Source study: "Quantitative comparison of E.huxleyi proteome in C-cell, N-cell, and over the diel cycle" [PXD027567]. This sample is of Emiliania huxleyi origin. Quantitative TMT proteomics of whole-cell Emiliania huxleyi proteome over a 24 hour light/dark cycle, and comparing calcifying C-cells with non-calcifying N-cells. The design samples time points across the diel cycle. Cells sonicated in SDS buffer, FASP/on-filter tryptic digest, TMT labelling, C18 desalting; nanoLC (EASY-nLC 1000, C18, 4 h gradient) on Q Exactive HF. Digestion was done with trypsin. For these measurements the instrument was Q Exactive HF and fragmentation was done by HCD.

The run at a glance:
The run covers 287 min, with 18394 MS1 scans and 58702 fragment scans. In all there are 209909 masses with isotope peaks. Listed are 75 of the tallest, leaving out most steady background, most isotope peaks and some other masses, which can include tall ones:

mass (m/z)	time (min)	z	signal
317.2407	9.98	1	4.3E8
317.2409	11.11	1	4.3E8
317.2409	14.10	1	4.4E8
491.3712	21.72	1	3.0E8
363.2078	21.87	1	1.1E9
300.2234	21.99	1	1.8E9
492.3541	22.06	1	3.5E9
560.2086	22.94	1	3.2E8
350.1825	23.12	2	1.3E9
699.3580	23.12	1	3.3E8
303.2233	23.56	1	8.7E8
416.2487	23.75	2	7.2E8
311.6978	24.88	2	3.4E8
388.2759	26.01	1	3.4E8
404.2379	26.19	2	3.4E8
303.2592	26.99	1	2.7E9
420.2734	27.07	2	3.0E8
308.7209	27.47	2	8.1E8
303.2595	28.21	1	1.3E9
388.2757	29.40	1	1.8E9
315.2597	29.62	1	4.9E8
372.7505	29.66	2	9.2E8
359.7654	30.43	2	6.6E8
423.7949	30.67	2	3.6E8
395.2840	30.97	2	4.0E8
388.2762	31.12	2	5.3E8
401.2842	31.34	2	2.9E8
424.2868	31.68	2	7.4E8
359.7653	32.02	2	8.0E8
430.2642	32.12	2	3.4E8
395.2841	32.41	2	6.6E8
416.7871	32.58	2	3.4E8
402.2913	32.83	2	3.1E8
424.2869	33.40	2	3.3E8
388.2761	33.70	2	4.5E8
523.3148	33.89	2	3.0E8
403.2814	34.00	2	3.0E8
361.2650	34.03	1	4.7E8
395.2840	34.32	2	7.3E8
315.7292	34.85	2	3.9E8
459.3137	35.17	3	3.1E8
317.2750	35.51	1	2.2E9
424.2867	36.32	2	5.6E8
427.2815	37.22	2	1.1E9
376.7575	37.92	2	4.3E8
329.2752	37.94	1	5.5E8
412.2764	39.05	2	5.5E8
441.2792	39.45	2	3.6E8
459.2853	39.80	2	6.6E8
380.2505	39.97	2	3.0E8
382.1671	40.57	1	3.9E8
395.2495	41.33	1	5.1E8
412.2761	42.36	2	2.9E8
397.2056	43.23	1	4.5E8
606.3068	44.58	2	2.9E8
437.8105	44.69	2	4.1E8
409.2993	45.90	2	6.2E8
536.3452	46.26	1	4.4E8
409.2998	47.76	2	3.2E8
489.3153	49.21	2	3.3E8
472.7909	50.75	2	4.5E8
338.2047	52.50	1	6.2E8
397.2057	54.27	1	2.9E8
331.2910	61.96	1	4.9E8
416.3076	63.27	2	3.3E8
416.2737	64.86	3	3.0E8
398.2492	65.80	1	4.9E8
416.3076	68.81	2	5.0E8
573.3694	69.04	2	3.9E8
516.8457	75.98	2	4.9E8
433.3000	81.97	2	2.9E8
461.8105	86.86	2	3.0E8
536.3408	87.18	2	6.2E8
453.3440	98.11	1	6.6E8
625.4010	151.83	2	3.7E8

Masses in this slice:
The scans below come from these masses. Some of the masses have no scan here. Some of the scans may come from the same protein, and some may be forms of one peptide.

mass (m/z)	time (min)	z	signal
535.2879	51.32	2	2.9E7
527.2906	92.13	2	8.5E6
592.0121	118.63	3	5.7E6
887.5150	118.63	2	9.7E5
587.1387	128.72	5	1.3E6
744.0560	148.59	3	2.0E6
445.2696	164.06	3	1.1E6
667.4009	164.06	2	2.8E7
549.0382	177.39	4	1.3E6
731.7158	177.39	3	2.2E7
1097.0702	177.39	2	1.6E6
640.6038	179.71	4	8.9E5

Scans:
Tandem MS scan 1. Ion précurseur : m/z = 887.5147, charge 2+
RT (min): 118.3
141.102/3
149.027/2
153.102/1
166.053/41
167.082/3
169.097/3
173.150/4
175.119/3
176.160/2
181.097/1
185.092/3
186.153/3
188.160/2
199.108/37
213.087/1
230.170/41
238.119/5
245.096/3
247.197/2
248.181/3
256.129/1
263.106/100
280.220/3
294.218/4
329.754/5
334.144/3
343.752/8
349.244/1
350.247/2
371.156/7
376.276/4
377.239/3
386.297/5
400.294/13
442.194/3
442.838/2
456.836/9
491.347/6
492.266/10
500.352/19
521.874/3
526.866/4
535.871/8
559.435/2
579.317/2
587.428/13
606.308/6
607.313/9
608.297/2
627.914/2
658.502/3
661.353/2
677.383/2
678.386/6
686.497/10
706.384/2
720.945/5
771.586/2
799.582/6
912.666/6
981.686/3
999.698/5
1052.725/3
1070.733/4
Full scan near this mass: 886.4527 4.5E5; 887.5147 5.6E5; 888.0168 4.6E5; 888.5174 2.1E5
Putative peptide: [TMT6plex]-K[TMT6plex]VIISAPSADAPM[Oxidation] [almost certain, 98%]
Protein: Glyceraldehyde 3-phosphate dehydrogenase (EMIHUDRAFT_437834, R1DPS6)
Assigned peaks:
- y2, 263.106
- tag ion, 230.170
- y1, 166.053
- y2-CH4SO, 199.108
- b1, 587.428
- b2, 686.497
- b6 2+, 535.871
- internal PSAD, 371.156
- b3, 799.582
- b4, 912.666
- internal SAP-H2O, 238.119
- b5, 999.698
- b10 2+, 720.945
- b6-H2O 2+, 526.866
- b6, 1070.733
- internal AP-CO, 141.102
- y3, 334.144
- internal AP, 169.097
- internal PS-H2O, 167.082
- a2, 658.502
- b5-H2O, 981.686
- internal PS, 185.092
- b6-H2O, 1052.725
- y2-H2O, 245.096
- internal PSADA, 442.194
- a3, 771.586
- a1, 559.435
- b8 2+, 627.914
- internal SAP, 256.129

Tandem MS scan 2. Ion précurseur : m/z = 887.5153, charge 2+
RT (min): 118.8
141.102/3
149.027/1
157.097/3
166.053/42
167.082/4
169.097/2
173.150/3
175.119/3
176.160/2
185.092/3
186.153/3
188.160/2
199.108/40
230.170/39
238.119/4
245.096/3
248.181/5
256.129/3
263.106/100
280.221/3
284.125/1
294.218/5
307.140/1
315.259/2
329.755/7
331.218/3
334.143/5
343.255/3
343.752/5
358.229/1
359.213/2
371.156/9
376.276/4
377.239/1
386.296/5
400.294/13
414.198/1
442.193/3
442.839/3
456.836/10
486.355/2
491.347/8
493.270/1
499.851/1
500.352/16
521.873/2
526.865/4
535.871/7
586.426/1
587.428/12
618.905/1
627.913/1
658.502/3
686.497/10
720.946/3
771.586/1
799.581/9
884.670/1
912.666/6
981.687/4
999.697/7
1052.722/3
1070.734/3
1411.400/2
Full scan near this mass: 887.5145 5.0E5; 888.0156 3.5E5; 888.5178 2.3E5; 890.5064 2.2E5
The same precursor as scan 1. Recurring here: scan 1's b5, b6, b6 2+, b8 2+, b10 2+, y1, y2 and y3.
Putative peptide: [TMT6plex]-K[TMT6plex]VIISAPSADAPM[Oxidation] [almost certain, 98%]
Protein: Glyceraldehyde 3-phosphate dehydrogenase (EMIHUDRAFT_437834, R1DPS6)
Assigned peaks:
- y2, 263.106
- y1, 166.053
- y2-CH4SO, 199.108
- tag ion, 230.170
- b1, 587.428
- b2, 686.497
- internal PSAD, 371.156
- b3, 799.581
- b5, 999.697
- b6 2+, 535.871
- b4, 912.666
- y3, 334.143
- internal PS-H2O, 167.082
- b5-H2O, 981.687
- internal SAP-H2O, 238.119
- b6-H2O 2+, 526.865
- internal PS, 185.092
- y2-H2O, 245.096
- b6, 1070.734
- b6-H2O, 1052.722
- internal AP-CO, 141.102
- b10 2+, 720.946
- internal PSADA, 442.193
- internal PS-CO, 157.097
- a2, 658.502
- internal SAP, 256.129
- internal AP, 169.097
- b8 2+, 627.913
- a3, 771.586
- internal DAP, 284.125
- b8-H2O 2+, 618.905
- a4, 884.670

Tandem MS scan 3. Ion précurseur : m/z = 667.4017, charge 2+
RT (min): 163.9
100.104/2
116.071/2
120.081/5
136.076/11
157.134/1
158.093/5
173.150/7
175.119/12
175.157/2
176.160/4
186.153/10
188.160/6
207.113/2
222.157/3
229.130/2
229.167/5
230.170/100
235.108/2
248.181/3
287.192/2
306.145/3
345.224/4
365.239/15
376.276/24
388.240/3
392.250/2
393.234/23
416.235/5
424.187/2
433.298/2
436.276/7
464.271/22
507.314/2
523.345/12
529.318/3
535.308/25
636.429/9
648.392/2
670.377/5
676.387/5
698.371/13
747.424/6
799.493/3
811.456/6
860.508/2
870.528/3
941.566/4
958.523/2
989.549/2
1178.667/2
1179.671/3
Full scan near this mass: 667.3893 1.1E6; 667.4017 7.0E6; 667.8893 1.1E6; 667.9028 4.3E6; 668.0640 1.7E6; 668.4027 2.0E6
Putative peptide: [TMT6plex]-YAAYLFK[TMT6plex] [almost certain, 99%]
Protein: Glyceraldehyde 3-phosphate dehydrogenase (EMIHUDRAFT_437834, R1DPS6)
Assigned peaks:
- tag ion, 230.170
- b3, 535.308
- y1, 376.276
- b1, 393.234
- b2, 464.271
- a1, 365.239
- b4, 698.371
- y2, 523.345
- imm(Y), 136.076
- y3, 636.429
- a2, 436.276
- b5, 811.456
- imm(F), 120.081
- a4, 670.377
- y6, 941.566
- y5, 870.528
- y4, 799.493
- internal AAY, 306.145
- internal AY, 235.108
- a3, 507.314
- b6, 958.523
- internal AY-CO, 207.113

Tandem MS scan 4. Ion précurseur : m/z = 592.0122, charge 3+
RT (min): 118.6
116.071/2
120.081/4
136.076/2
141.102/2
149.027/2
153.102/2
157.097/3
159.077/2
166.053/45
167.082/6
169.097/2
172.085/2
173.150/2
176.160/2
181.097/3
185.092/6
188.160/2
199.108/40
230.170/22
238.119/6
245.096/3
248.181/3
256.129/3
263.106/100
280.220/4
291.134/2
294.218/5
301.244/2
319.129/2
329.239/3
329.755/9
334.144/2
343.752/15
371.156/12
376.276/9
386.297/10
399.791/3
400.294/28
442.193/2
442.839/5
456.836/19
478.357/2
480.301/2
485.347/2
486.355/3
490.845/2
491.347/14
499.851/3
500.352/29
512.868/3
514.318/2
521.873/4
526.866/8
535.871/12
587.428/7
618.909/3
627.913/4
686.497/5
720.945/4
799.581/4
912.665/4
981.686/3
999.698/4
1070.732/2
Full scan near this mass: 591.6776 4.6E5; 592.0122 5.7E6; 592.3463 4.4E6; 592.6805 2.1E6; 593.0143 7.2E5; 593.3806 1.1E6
The same neutral mass as scan 1, at another charge and at about the same time. The peaks in common include scan 1's b5, b6, b6 2+, b8 2+, b10 2+, y1, y2 and y3.
Putative peptide: [TMT6plex]-K[TMT6plex]VIISAPSADAPM[Oxidation] [almost certain, 99%]
Protein: Glyceraldehyde 3-phosphate dehydrogenase (EMIHUDRAFT_437834, R1DPS6)
Assigned peaks:
- y2, 263.106
- y1, 166.053
- y2-CH4SO, 199.108
- b5 2+, 500.352
- b3 2+, 400.294
- tag ion, 230.170
- b4 2+, 456.836
- b2 2+, 343.752
- b5-H2O 2+, 491.347
- b6 2+, 535.871
- internal PSAD, 371.156
- b6-H2O 2+, 526.866
- b1, 587.428
- internal PS, 185.092
- internal PS-H2O, 167.082
- internal SAP-H2O, 238.119
- b1 2+, 294.218
- b2, 686.497
- b4, 912.665
- b8 2+, 627.913
- b3, 799.581
- b10 2+, 720.945
- b5, 999.698
- internal PS-CO, 157.097
- b5-H2O, 981.686
- internal SAP, 256.129
- b8-H2O 2+, 618.909
- y2-H2O, 245.096
- y3, 334.144
- internal AP, 169.097
- internal PSADA, 442.193
- internal AP-CO, 141.102
- b6, 1070.732
- internal SA, 159.077

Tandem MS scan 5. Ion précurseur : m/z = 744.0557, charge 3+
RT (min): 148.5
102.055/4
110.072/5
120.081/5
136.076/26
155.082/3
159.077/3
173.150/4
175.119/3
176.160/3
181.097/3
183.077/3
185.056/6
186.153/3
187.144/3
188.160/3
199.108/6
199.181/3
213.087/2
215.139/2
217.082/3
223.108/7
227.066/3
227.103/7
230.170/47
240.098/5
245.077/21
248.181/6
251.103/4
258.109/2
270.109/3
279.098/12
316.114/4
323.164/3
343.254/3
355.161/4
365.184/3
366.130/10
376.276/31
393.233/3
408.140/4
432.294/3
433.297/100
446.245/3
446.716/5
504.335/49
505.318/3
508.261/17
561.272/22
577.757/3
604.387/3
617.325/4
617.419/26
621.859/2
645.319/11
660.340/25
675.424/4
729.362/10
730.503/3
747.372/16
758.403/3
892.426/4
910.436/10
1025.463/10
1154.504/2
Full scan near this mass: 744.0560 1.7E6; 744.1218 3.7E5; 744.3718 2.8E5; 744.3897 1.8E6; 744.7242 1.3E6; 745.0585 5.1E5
Putative peptide: [TMT6plex]-SEDVSYDEASSTLIAGK[TMT6plex] [almost certain, 99%]
Protein: Glyceraldehyde 3-phosphate dehydrogenase (EMIHUDRAFT_437834, R1DPS6)
Assigned peaks:
- y2, 433.297
- y3, 504.335
- tag ion, 230.170
- y1, 376.276
- y4, 617.419
- imm(Y), 136.076
- b4, 660.340
- b3, 561.272
- internal ED, 245.077
- b5, 747.372
- internal YD, 279.098
- b6, 910.436
- b5-H2O, 729.362
- internal SYD, 366.130
- b7, 1025.463
- internal SY-CO, 223.108
- internal SY, 251.103
- internal YDE, 408.140
- internal DEA, 316.114
- b6-H2O, 892.426
- imm(E), 102.055
- internal TL-CO, 187.144
- internal AS, 159.077
- b2, 446.245
- internal ED-CO, 217.082
- y5, 730.503
- internal ED-H2O, 227.066
- internal TL, 215.139
- b8, 1154.504

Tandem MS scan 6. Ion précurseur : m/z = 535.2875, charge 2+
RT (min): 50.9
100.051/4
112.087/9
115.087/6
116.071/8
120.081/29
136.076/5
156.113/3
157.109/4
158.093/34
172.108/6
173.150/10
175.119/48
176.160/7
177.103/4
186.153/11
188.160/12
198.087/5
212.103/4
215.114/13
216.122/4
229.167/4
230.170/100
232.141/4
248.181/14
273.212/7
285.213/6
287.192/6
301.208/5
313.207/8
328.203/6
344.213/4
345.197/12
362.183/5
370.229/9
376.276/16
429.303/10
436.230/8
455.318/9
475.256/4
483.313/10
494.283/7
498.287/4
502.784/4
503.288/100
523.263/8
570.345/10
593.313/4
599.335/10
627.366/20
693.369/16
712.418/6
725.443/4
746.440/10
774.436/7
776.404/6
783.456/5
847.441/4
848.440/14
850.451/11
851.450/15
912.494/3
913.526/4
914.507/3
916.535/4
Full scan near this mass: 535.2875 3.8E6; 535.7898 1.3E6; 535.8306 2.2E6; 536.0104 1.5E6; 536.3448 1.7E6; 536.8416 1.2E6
Putative peptide: [TMT6plex]-M[Oxidation]GISGFGR [almost certain, 99%]
Protein: Glyceraldehyde 3-phosphate dehydrogenase (EMIHUDRAFT_437834, R1DPS6)
Assigned peaks:
- precursor-CH4SO 2+, 503.288
- tag ion, 230.170
- y1, 175.119
- y1-NH3, 158.093
- imm(F), 120.081
- b5-CH4SO, 627.366
- y7, 693.369
- y2-NH3, 215.114
- b3-CH4SO, 483.313
- b4-CH4SO, 570.345
- b2-CH4SO, 370.229
- imm(R-NH3), 112.087
- y4, 436.230
- y5, 523.263
- b6-CH4SO, 774.436
- y3-NH3, 362.183
- y2, 232.141
- y1-H2O, 157.109

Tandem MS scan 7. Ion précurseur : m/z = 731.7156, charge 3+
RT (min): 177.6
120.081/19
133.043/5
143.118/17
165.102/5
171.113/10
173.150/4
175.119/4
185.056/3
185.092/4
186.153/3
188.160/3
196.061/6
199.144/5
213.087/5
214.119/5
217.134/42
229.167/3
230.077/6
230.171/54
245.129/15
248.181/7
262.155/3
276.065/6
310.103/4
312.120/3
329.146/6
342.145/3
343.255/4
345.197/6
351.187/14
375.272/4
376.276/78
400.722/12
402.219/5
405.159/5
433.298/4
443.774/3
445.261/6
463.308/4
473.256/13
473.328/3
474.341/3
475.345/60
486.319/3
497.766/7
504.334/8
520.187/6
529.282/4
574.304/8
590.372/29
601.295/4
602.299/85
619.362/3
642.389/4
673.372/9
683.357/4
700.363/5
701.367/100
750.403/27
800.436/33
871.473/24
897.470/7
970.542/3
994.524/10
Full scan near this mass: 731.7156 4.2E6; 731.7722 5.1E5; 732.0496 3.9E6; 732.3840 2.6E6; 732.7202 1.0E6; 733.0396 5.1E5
Putative peptide: [TMT6plex]-DGAEVVAVNDPFC[Carbamidomethyl]DVK[TMT6plex] [almost certain, 99%]
Protein: Glyceraldehyde 3-phosphate dehydrogenase (EMIHUDRAFT_437834, R1DPS6)
Assigned peaks:
- b5, 701.367
- b4, 602.299
- y1, 376.276
- y2, 475.345
- tag ion, 230.171
- internal PF-CO, 217.134
- b6, 800.436
- y3, 590.372
- y4, 750.403
- b7, 871.473
- imm(F), 120.081
- internal VA-CO, 143.118
- internal PF, 245.129
- b3, 473.256
- internal VA, 171.113
- y6, 994.524
- a5, 673.372
- a4, 574.304
- y6 2+, 497.766
- y5, 897.470
- internal C[Carbamidomethyl]D, 276.065
- internal DPFC[Carbamidomethyl], 520.187
- internal ND, 230.077
- b1, 345.197
- a3, 445.261
- internal VND, 329.146
- internal VV, 199.144
- b2, 402.219
- internal VN, 214.119
- imm(C(cam)), 133.043
- internal PFC[Carbamidomethyl], 405.159
- internal DP, 213.087
- internal DP-CO, 185.092
- b5-H2O, 683.357
- b8, 970.542

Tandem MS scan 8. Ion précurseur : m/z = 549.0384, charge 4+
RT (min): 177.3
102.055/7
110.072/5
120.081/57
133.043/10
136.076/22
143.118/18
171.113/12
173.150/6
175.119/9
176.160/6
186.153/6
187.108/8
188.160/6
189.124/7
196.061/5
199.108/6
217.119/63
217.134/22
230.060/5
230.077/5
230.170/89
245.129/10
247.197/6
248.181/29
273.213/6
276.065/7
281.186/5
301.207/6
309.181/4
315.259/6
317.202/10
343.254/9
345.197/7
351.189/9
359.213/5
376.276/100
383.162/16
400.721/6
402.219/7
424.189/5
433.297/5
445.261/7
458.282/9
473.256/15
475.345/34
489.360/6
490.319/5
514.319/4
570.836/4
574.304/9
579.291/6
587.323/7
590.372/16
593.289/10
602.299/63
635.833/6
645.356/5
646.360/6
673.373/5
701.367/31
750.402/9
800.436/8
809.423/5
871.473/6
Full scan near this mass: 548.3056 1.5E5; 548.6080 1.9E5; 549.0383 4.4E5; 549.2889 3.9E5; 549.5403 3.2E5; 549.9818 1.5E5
The same neutral mass as scan 7, in a different charge state and at about the same time. Recurring here: scan 7's b4, b5, b6, b7, y1, y2, y3 and y4.
Putative peptide: [TMT6plex]-DGAEVVAVNDPFC[Carbamidomethyl]DVK[TMT6plex] [almost certain, 99%]
Protein: Glyceraldehyde 3-phosphate dehydrogenase (EMIHUDRAFT_437834, R1DPS6)
Assigned peaks:
- y1, 376.276
- tag ion, 230.170
- b4, 602.299
- imm(F), 120.081
- y2, 475.345
- b5, 701.367
- internal PF-CO, 217.134
- internal VA-CO, 143.118
- y3, 590.372
- b3, 473.256
- internal VA, 171.113
- internal PF, 245.129
- a1, 317.202
- imm(C(cam)), 133.043
- y4, 750.402
- a4, 574.304
- b6, 800.436
- b2, 402.219
- b1, 345.197
- imm(E), 102.055
- internal C[Carbamidomethyl]D, 276.065
- a3, 445.261
- b7, 871.473
- internal ND, 230.077
- a5, 673.373

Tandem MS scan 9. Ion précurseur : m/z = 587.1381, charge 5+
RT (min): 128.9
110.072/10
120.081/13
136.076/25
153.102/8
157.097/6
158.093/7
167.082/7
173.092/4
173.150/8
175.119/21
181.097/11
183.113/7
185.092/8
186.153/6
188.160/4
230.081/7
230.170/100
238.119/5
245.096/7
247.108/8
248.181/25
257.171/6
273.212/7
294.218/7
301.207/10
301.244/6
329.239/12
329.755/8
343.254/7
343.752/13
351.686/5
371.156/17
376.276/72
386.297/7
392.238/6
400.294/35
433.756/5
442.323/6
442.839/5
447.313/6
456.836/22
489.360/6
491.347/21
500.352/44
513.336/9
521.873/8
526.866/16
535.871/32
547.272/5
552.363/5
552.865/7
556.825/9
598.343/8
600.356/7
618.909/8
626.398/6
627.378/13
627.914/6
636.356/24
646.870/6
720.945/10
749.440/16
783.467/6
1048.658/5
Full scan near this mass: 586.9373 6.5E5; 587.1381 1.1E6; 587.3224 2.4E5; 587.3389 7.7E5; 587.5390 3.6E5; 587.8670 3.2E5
Compared with scan 2, the neutral mass is about 1157.64 Da heavier. Shared peaks include scan 2's b6 2+, b8 2+ and b10 2+.
Putative peptide: [TMT6plex]-K[TMT6plex]VIISAPSADAPM[Oxidation]FVM[Oxidation]GVNHK[TMT6plex] [almost certain, 99%]
Protein: Glyceraldehyde 3-phosphate dehydrogenase (EMIHUDRAFT_437834, R1DPS6)
Assigned peaks:
- tag ion, 230.170
- y1, 376.276
- b5 2+, 500.352
- b3 2+, 400.294
- b6 2+, 535.871
- b4 2+, 456.836
- b5-H2O 2+, 491.347
- internal PSAD, 371.156
- b6-H2O 2+, 526.866
- b2 2+, 343.752
- imm(F), 120.081
- y3, 627.378
- imm(H), 110.072
- b10 2+, 720.945
- y2, 513.336
- internal PS, 185.092
- b8-H2O 2+, 618.909
- internal PM[Oxidation], 245.096
- internal PS-H2O, 167.082
- b1 2+, 294.218
- internal GV, 157.097
- y2 2+, 257.171
- y5, 783.467
- y5 2+, 392.238
- b8 2+, 627.914

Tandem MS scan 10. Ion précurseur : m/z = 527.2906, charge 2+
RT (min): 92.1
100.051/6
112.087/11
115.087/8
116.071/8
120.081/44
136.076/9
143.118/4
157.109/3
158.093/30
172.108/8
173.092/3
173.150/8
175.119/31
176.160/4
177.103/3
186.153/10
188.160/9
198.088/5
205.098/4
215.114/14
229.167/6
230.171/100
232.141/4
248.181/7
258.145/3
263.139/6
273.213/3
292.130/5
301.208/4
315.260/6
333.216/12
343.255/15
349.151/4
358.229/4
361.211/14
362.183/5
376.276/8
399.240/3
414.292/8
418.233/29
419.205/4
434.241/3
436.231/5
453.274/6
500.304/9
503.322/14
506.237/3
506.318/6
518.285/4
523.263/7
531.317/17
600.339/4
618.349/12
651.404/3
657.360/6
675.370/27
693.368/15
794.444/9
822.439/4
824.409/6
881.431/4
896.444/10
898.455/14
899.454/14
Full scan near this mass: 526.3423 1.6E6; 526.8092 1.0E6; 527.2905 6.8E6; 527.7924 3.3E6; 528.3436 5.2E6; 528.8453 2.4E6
Relative to scan 6, the neutral mass is about 15.99 Da lighter. The peaks in common include that scan's y1, y2, y4, y5 and y7.
Putative peptide: [TMT6plex]-MGISGFGR [almost certain, 99%]
Protein: Glyceraldehyde 3-phosphate dehydrogenase (EMIHUDRAFT_437834, R1DPS6)
Assigned peaks:
- tag ion, 230.171
- imm(F), 120.081
- y1, 175.119
- y1-NH3, 158.093
- b2, 418.233
- b5, 675.370
- b3, 531.317
- y7, 693.368
- y2-NH3, 215.114
- b1, 361.211
- a3, 503.322
- b4, 618.349
- a1, 333.216
- imm(R-NH3), 112.087
- a6, 794.444
- y5, 523.263
- b5-H2O, 657.360
- y3-NH3, 362.183
- internal SGF, 292.130
- y4, 436.231
- b6, 822.439
- b4-H2O, 600.339
- y2, 232.141
- y4-NH3, 419.205
- internal GF, 205.098
- precursor-H2O 2+, 518.285
- internal SGFG, 349.151
- y1-H2O, 157.109
- internal GF-CO, 177.103
- internal GIS, 258.145
- y5-NH3, 506.237

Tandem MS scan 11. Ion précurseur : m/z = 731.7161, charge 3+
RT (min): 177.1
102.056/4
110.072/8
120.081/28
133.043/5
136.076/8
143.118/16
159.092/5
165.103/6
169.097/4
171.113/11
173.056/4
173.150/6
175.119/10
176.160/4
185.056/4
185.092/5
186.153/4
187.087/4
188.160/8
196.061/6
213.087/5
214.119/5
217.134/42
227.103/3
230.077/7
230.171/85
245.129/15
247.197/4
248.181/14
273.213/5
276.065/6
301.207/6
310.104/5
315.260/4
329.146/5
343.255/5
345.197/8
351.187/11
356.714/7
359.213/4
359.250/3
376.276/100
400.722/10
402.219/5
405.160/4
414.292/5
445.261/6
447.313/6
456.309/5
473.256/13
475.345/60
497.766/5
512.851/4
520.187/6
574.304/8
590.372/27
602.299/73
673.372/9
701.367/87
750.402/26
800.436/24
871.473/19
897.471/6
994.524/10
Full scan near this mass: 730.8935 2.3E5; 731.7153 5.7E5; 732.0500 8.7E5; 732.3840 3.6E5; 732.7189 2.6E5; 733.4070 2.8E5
The same precursor as scan 7. Shared peaks include scan 7's b7, y1, y2, y3, y4, y5, y6 and y6 2+.
Putative peptide: [TMT6plex]-DGAEVVAVNDPFC[Carbamidomethyl]DVK[TMT6plex] [almost certain, 99%]
Protein: Glyceraldehyde 3-phosphate dehydrogenase (EMIHUDRAFT_437834, R1DPS6)
Assigned peaks:
- y1, 376.276
- b5, 701.367
- tag ion, 230.171
- b4, 602.299
- y2, 475.345
- internal PF-CO, 217.134
- imm(F), 120.081
- y3, 590.372
- y4, 750.402
- b6, 800.436
- b7, 871.473
- internal VA-CO, 143.118
- internal PF, 245.129
- b3, 473.256
- internal VA, 171.113
- y6, 994.524
- a5, 673.372
- b1, 345.197
- a4, 574.304
- internal ND, 230.077
- internal C[Carbamidomethyl]D, 276.065
- internal DPFC[Carbamidomethyl], 520.187
- y5, 897.471
- a3, 445.261
- internal VND, 329.146
- b2, 402.219
- imm(C(cam)), 133.043
- y6 2+, 497.766
- internal VN, 214.119
- internal DP-CO, 185.092
- internal DP, 213.087
- imm(E), 102.056
- internal PFC[Carbamidomethyl], 405.160
- y1-NH3, 359.250

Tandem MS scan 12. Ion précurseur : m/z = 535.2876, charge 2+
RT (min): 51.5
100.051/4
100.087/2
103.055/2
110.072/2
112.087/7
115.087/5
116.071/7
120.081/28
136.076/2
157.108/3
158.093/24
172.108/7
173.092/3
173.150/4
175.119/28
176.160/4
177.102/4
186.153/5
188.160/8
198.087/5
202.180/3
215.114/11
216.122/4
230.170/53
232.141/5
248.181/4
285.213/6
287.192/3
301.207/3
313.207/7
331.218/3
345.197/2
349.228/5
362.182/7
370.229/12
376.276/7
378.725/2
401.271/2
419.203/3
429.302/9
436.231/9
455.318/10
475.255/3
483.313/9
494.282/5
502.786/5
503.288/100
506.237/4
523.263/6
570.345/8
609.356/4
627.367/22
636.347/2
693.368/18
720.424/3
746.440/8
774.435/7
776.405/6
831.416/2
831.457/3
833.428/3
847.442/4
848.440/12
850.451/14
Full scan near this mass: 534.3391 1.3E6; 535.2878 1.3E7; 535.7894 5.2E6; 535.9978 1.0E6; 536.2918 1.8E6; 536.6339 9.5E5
Same precursor as scan 6. The peaks in common include that scan's y1, y2, y4, y5 and y7.
Putative peptide: [TMT6plex]-M[Oxidation]GISGFGR [almost certain, 99%]
Protein: Glyceraldehyde 3-phosphate dehydrogenase (EMIHUDRAFT_437834, R1DPS6)
Assigned peaks:
- precursor-CH4SO 2+, 503.288
- tag ion, 230.170
- y1, 175.119
- imm(F), 120.081
- y1-NH3, 158.093
- b5-CH4SO, 627.367
- y7, 693.368
- b2-CH4SO, 370.229
- y2-NH3, 215.114
- b3-CH4SO, 483.313
- y4, 436.231
- b4-CH4SO, 570.345
- b6-CH4SO, 774.435
- imm(R-NH3), 112.087
- y3-NH3, 362.182
- y5, 523.263
- y2, 232.141
- y5-NH3, 506.237
- b7-CH4SO, 831.457
- y4-NH3, 419.203
- y1-H2O, 157.108
- y6, 636.347

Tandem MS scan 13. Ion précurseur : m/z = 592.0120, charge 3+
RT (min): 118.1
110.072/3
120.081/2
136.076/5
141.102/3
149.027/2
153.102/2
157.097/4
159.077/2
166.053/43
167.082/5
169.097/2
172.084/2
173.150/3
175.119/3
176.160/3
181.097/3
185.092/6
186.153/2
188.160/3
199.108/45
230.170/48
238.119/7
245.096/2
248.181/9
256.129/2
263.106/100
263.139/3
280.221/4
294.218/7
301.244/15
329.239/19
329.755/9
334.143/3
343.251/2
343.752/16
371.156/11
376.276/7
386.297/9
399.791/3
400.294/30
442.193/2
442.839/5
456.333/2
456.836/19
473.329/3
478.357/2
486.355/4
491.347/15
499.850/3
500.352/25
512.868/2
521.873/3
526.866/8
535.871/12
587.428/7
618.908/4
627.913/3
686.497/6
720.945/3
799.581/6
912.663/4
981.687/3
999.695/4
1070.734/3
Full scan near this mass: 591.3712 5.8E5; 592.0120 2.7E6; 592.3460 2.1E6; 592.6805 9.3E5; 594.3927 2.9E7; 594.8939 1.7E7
Same precursor as scan 4. Shared peaks include scan 4's b5 2+, b6, b6 2+, b8 2+, b10 2+, y1, y2 and y3.
Putative peptide: [TMT6plex]-K[TMT6plex]VIISAPSADAPM[Oxidation] [almost certain, 99%]
Protein: Glyceraldehyde 3-phosphate dehydrogenase (EMIHUDRAFT_437834, R1DPS6)
Assigned peaks:
- y2, 263.106
- tag ion, 230.170
- y2-CH4SO, 199.108
- y1, 166.053
- b3 2+, 400.294
- b5 2+, 500.352
- b4 2+, 456.836
- b2 2+, 343.752
- b5-H2O 2+, 491.347
- b6 2+, 535.871
- internal PSAD, 371.156
- b6-H2O 2+, 526.866
- b1 2+, 294.218
- b1, 587.428
- internal SAP-H2O, 238.119
- b2, 686.497
- b3, 799.581
- internal PS, 185.092
- internal PS-H2O, 167.082
- internal PS-CO, 157.097
- b4, 912.663
- b8-H2O 2+, 618.908
- b5, 999.695
- b5-H2O, 981.687
- b8 2+, 627.913
- y3, 334.143
- b10 2+, 720.945
- internal AP-CO, 141.102
- b6, 1070.734
- y2-H2O, 245.096
- internal SAP, 256.129
- internal AP, 169.097
- internal PSADA, 442.193
- internal SA, 159.077

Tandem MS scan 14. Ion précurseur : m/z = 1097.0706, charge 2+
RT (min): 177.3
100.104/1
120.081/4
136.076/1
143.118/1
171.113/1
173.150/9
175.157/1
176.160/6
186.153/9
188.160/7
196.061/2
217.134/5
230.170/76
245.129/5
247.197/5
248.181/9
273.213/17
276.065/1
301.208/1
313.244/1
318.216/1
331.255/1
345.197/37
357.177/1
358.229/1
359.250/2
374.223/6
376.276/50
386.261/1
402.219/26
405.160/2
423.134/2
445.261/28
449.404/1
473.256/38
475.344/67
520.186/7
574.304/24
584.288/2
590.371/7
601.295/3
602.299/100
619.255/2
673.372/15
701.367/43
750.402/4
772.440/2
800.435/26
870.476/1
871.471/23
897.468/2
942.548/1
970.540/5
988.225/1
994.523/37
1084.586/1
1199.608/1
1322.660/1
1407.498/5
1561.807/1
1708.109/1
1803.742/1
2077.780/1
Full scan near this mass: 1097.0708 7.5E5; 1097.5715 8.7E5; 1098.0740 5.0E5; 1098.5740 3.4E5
The same neutral mass as scan 11, at another charge and at about the same time. The peaks in common include that scan's b6, b7, y1, y2, y3, y4, y5 and y6.
Putative peptide: [TMT6plex]-DGAEVVAVNDPFC[Carbamidomethyl]DVK[TMT6plex] [almost certain, 99%]
Protein: Glyceraldehyde 3-phosphate dehydrogenase (EMIHUDRAFT_437834, R1DPS6)
Assigned peaks:
- b4, 602.299
- tag ion, 230.170
- y2, 475.344
- y1, 376.276
- b5, 701.367
- b3, 473.256
- b1, 345.197
- y6, 994.523
- a3, 445.261
- b2, 402.219
- b6, 800.435
- a4, 574.304
- b7, 871.471
- a5, 673.372
- internal DPFC[Carbamidomethyl], 520.186
- y3, 590.371
- a2, 374.223
- b8, 970.540
- internal PF-CO, 217.134
- internal PF, 245.129
- imm(F), 120.081
- y4, 750.402
- internal PFC[Carbamidomethyl]DV, 619.255
- b4-H2O, 584.288
- internal PFC[Carbamidomethyl], 405.160
- a6, 772.440
- internal FC[Carbamidomethyl]D, 423.134
- y1-NH3, 359.250
- y5, 897.468
- internal C[Carbamidomethyl]D, 276.065
- b9, 1084.586
- a8, 942.548
- internal VA-CO, 143.118
- internal VA, 171.113
- b10, 1199.608
- y9, 1322.660
- internal GAEV, 357.177

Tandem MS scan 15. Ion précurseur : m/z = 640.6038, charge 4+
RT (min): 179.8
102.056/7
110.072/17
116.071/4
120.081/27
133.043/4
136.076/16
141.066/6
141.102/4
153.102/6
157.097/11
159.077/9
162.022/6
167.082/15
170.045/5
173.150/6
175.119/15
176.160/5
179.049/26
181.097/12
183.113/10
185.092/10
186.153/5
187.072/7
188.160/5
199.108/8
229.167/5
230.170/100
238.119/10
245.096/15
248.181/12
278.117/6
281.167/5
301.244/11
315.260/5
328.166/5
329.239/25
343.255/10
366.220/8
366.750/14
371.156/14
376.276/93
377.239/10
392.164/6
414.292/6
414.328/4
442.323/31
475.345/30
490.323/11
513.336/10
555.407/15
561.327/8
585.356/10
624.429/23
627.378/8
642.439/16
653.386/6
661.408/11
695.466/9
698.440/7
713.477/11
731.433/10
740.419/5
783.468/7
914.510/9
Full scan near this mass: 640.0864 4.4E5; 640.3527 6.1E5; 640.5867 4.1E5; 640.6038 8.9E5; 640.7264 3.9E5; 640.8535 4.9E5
Putative peptide: [TMT6plex]-VIISAPSADAPM[Oxidation]FVMGVNHK[TMT6plex] at M+1 [highly likely, 85%]; alternatively [TMT6plex]-VIISAPSADAPMFVM[Oxidation]GVNHK[TMT6plex] at M+1 [less likely, 10%]
Localization is not certain.
Protein: Glyceraldehyde 3-phosphate dehydrogenase (EMIHUDRAFT_437834, R1DPS6)
Assigned peaks (top candidate):
- tag ion, 230.170
- y1, 376.276
- b2, 442.323
- imm(F), 120.081
- b1, 329.239
- b4-H2O, 624.429
- imm(H), 110.072
- b4, 642.439
- b3, 555.407
- internal PSAD, 371.156
- a1, 301.244
- b5, 713.477
- y2, 513.336
- y6, 914.510
- b5-H2O, 695.466
- y3, 627.378
- y5, 783.468
- internal PM[Oxidation]F, 392.164
- a2, 414.328

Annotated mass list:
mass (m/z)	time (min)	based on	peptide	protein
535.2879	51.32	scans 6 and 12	[TMT6plex]-M[Oxidation]GISGFGR	Glyceraldehyde 3-phosphate dehydrogenase (R1DPS6)
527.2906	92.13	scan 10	[TMT6plex]-MGISGFGR	Glyceraldehyde 3-phosphate dehydrogenase (R1DPS6)
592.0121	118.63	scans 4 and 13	[TMT6plex]-K[TMT6plex]VIISAPSADAPM[Oxidation]	Glyceraldehyde 3-phosphate dehydrogenase (R1DPS6)
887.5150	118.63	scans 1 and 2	[TMT6plex]-K[TMT6plex]VIISAPSADAPM[Oxidation]	Glyceraldehyde 3-phosphate dehydrogenase (R1DPS6)
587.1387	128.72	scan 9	[TMT6plex]-K[TMT6plex]VIISAPSADAPM[Oxidation]FVM[Oxidation]GVNHK[TMT6plex]	Glyceraldehyde 3-phosphate dehydrogenase (R1DPS6)
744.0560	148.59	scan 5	[TMT6plex]-SEDVSYDEASSTLIAGK[TMT6plex]	Glyceraldehyde 3-phosphate dehydrogenase (R1DPS6)
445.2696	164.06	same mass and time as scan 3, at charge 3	[TMT6plex]-YAAYLFK[TMT6plex]	Glyceraldehyde 3-phosphate dehydrogenase (R1DPS6)
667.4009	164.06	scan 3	[TMT6plex]-YAAYLFK[TMT6plex]	Glyceraldehyde 3-phosphate dehydrogenase (R1DPS6)
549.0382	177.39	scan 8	[TMT6plex]-DGAEVVAVNDPFC[Carbamidomethyl]DVK[TMT6plex]	Glyceraldehyde 3-phosphate dehydrogenase (R1DPS6)
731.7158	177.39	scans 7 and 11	[TMT6plex]-DGAEVVAVNDPFC[Carbamidomethyl]DVK[TMT6plex]	Glyceraldehyde 3-phosphate dehydrogenase (R1DPS6)
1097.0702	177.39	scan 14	[TMT6plex]-DGAEVVAVNDPFC[Carbamidomethyl]DVK[TMT6plex]	Glyceraldehyde 3-phosphate dehydrogenase (R1DPS6)
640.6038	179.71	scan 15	[TMT6plex]-VIISAPSADAPM[Oxidation]FVMGVNHK[TMT6plex] at M+1 (site uncertain)	Glyceraldehyde 3-phosphate dehydrogenase (R1DPS6)

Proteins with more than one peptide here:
- Scans 1, 2, 3, 4, 5, 6, 7, 8, 9, 10, 11, 12, 13, 14 and 15: 7 peptides of Glyceraldehyde 3-phosphate dehydrogenase (EMIHUDRAFT_437834, R1DPS6). These scans cover residues 4-11, 24-46, 55-71 and 118-138 of its 280 residues.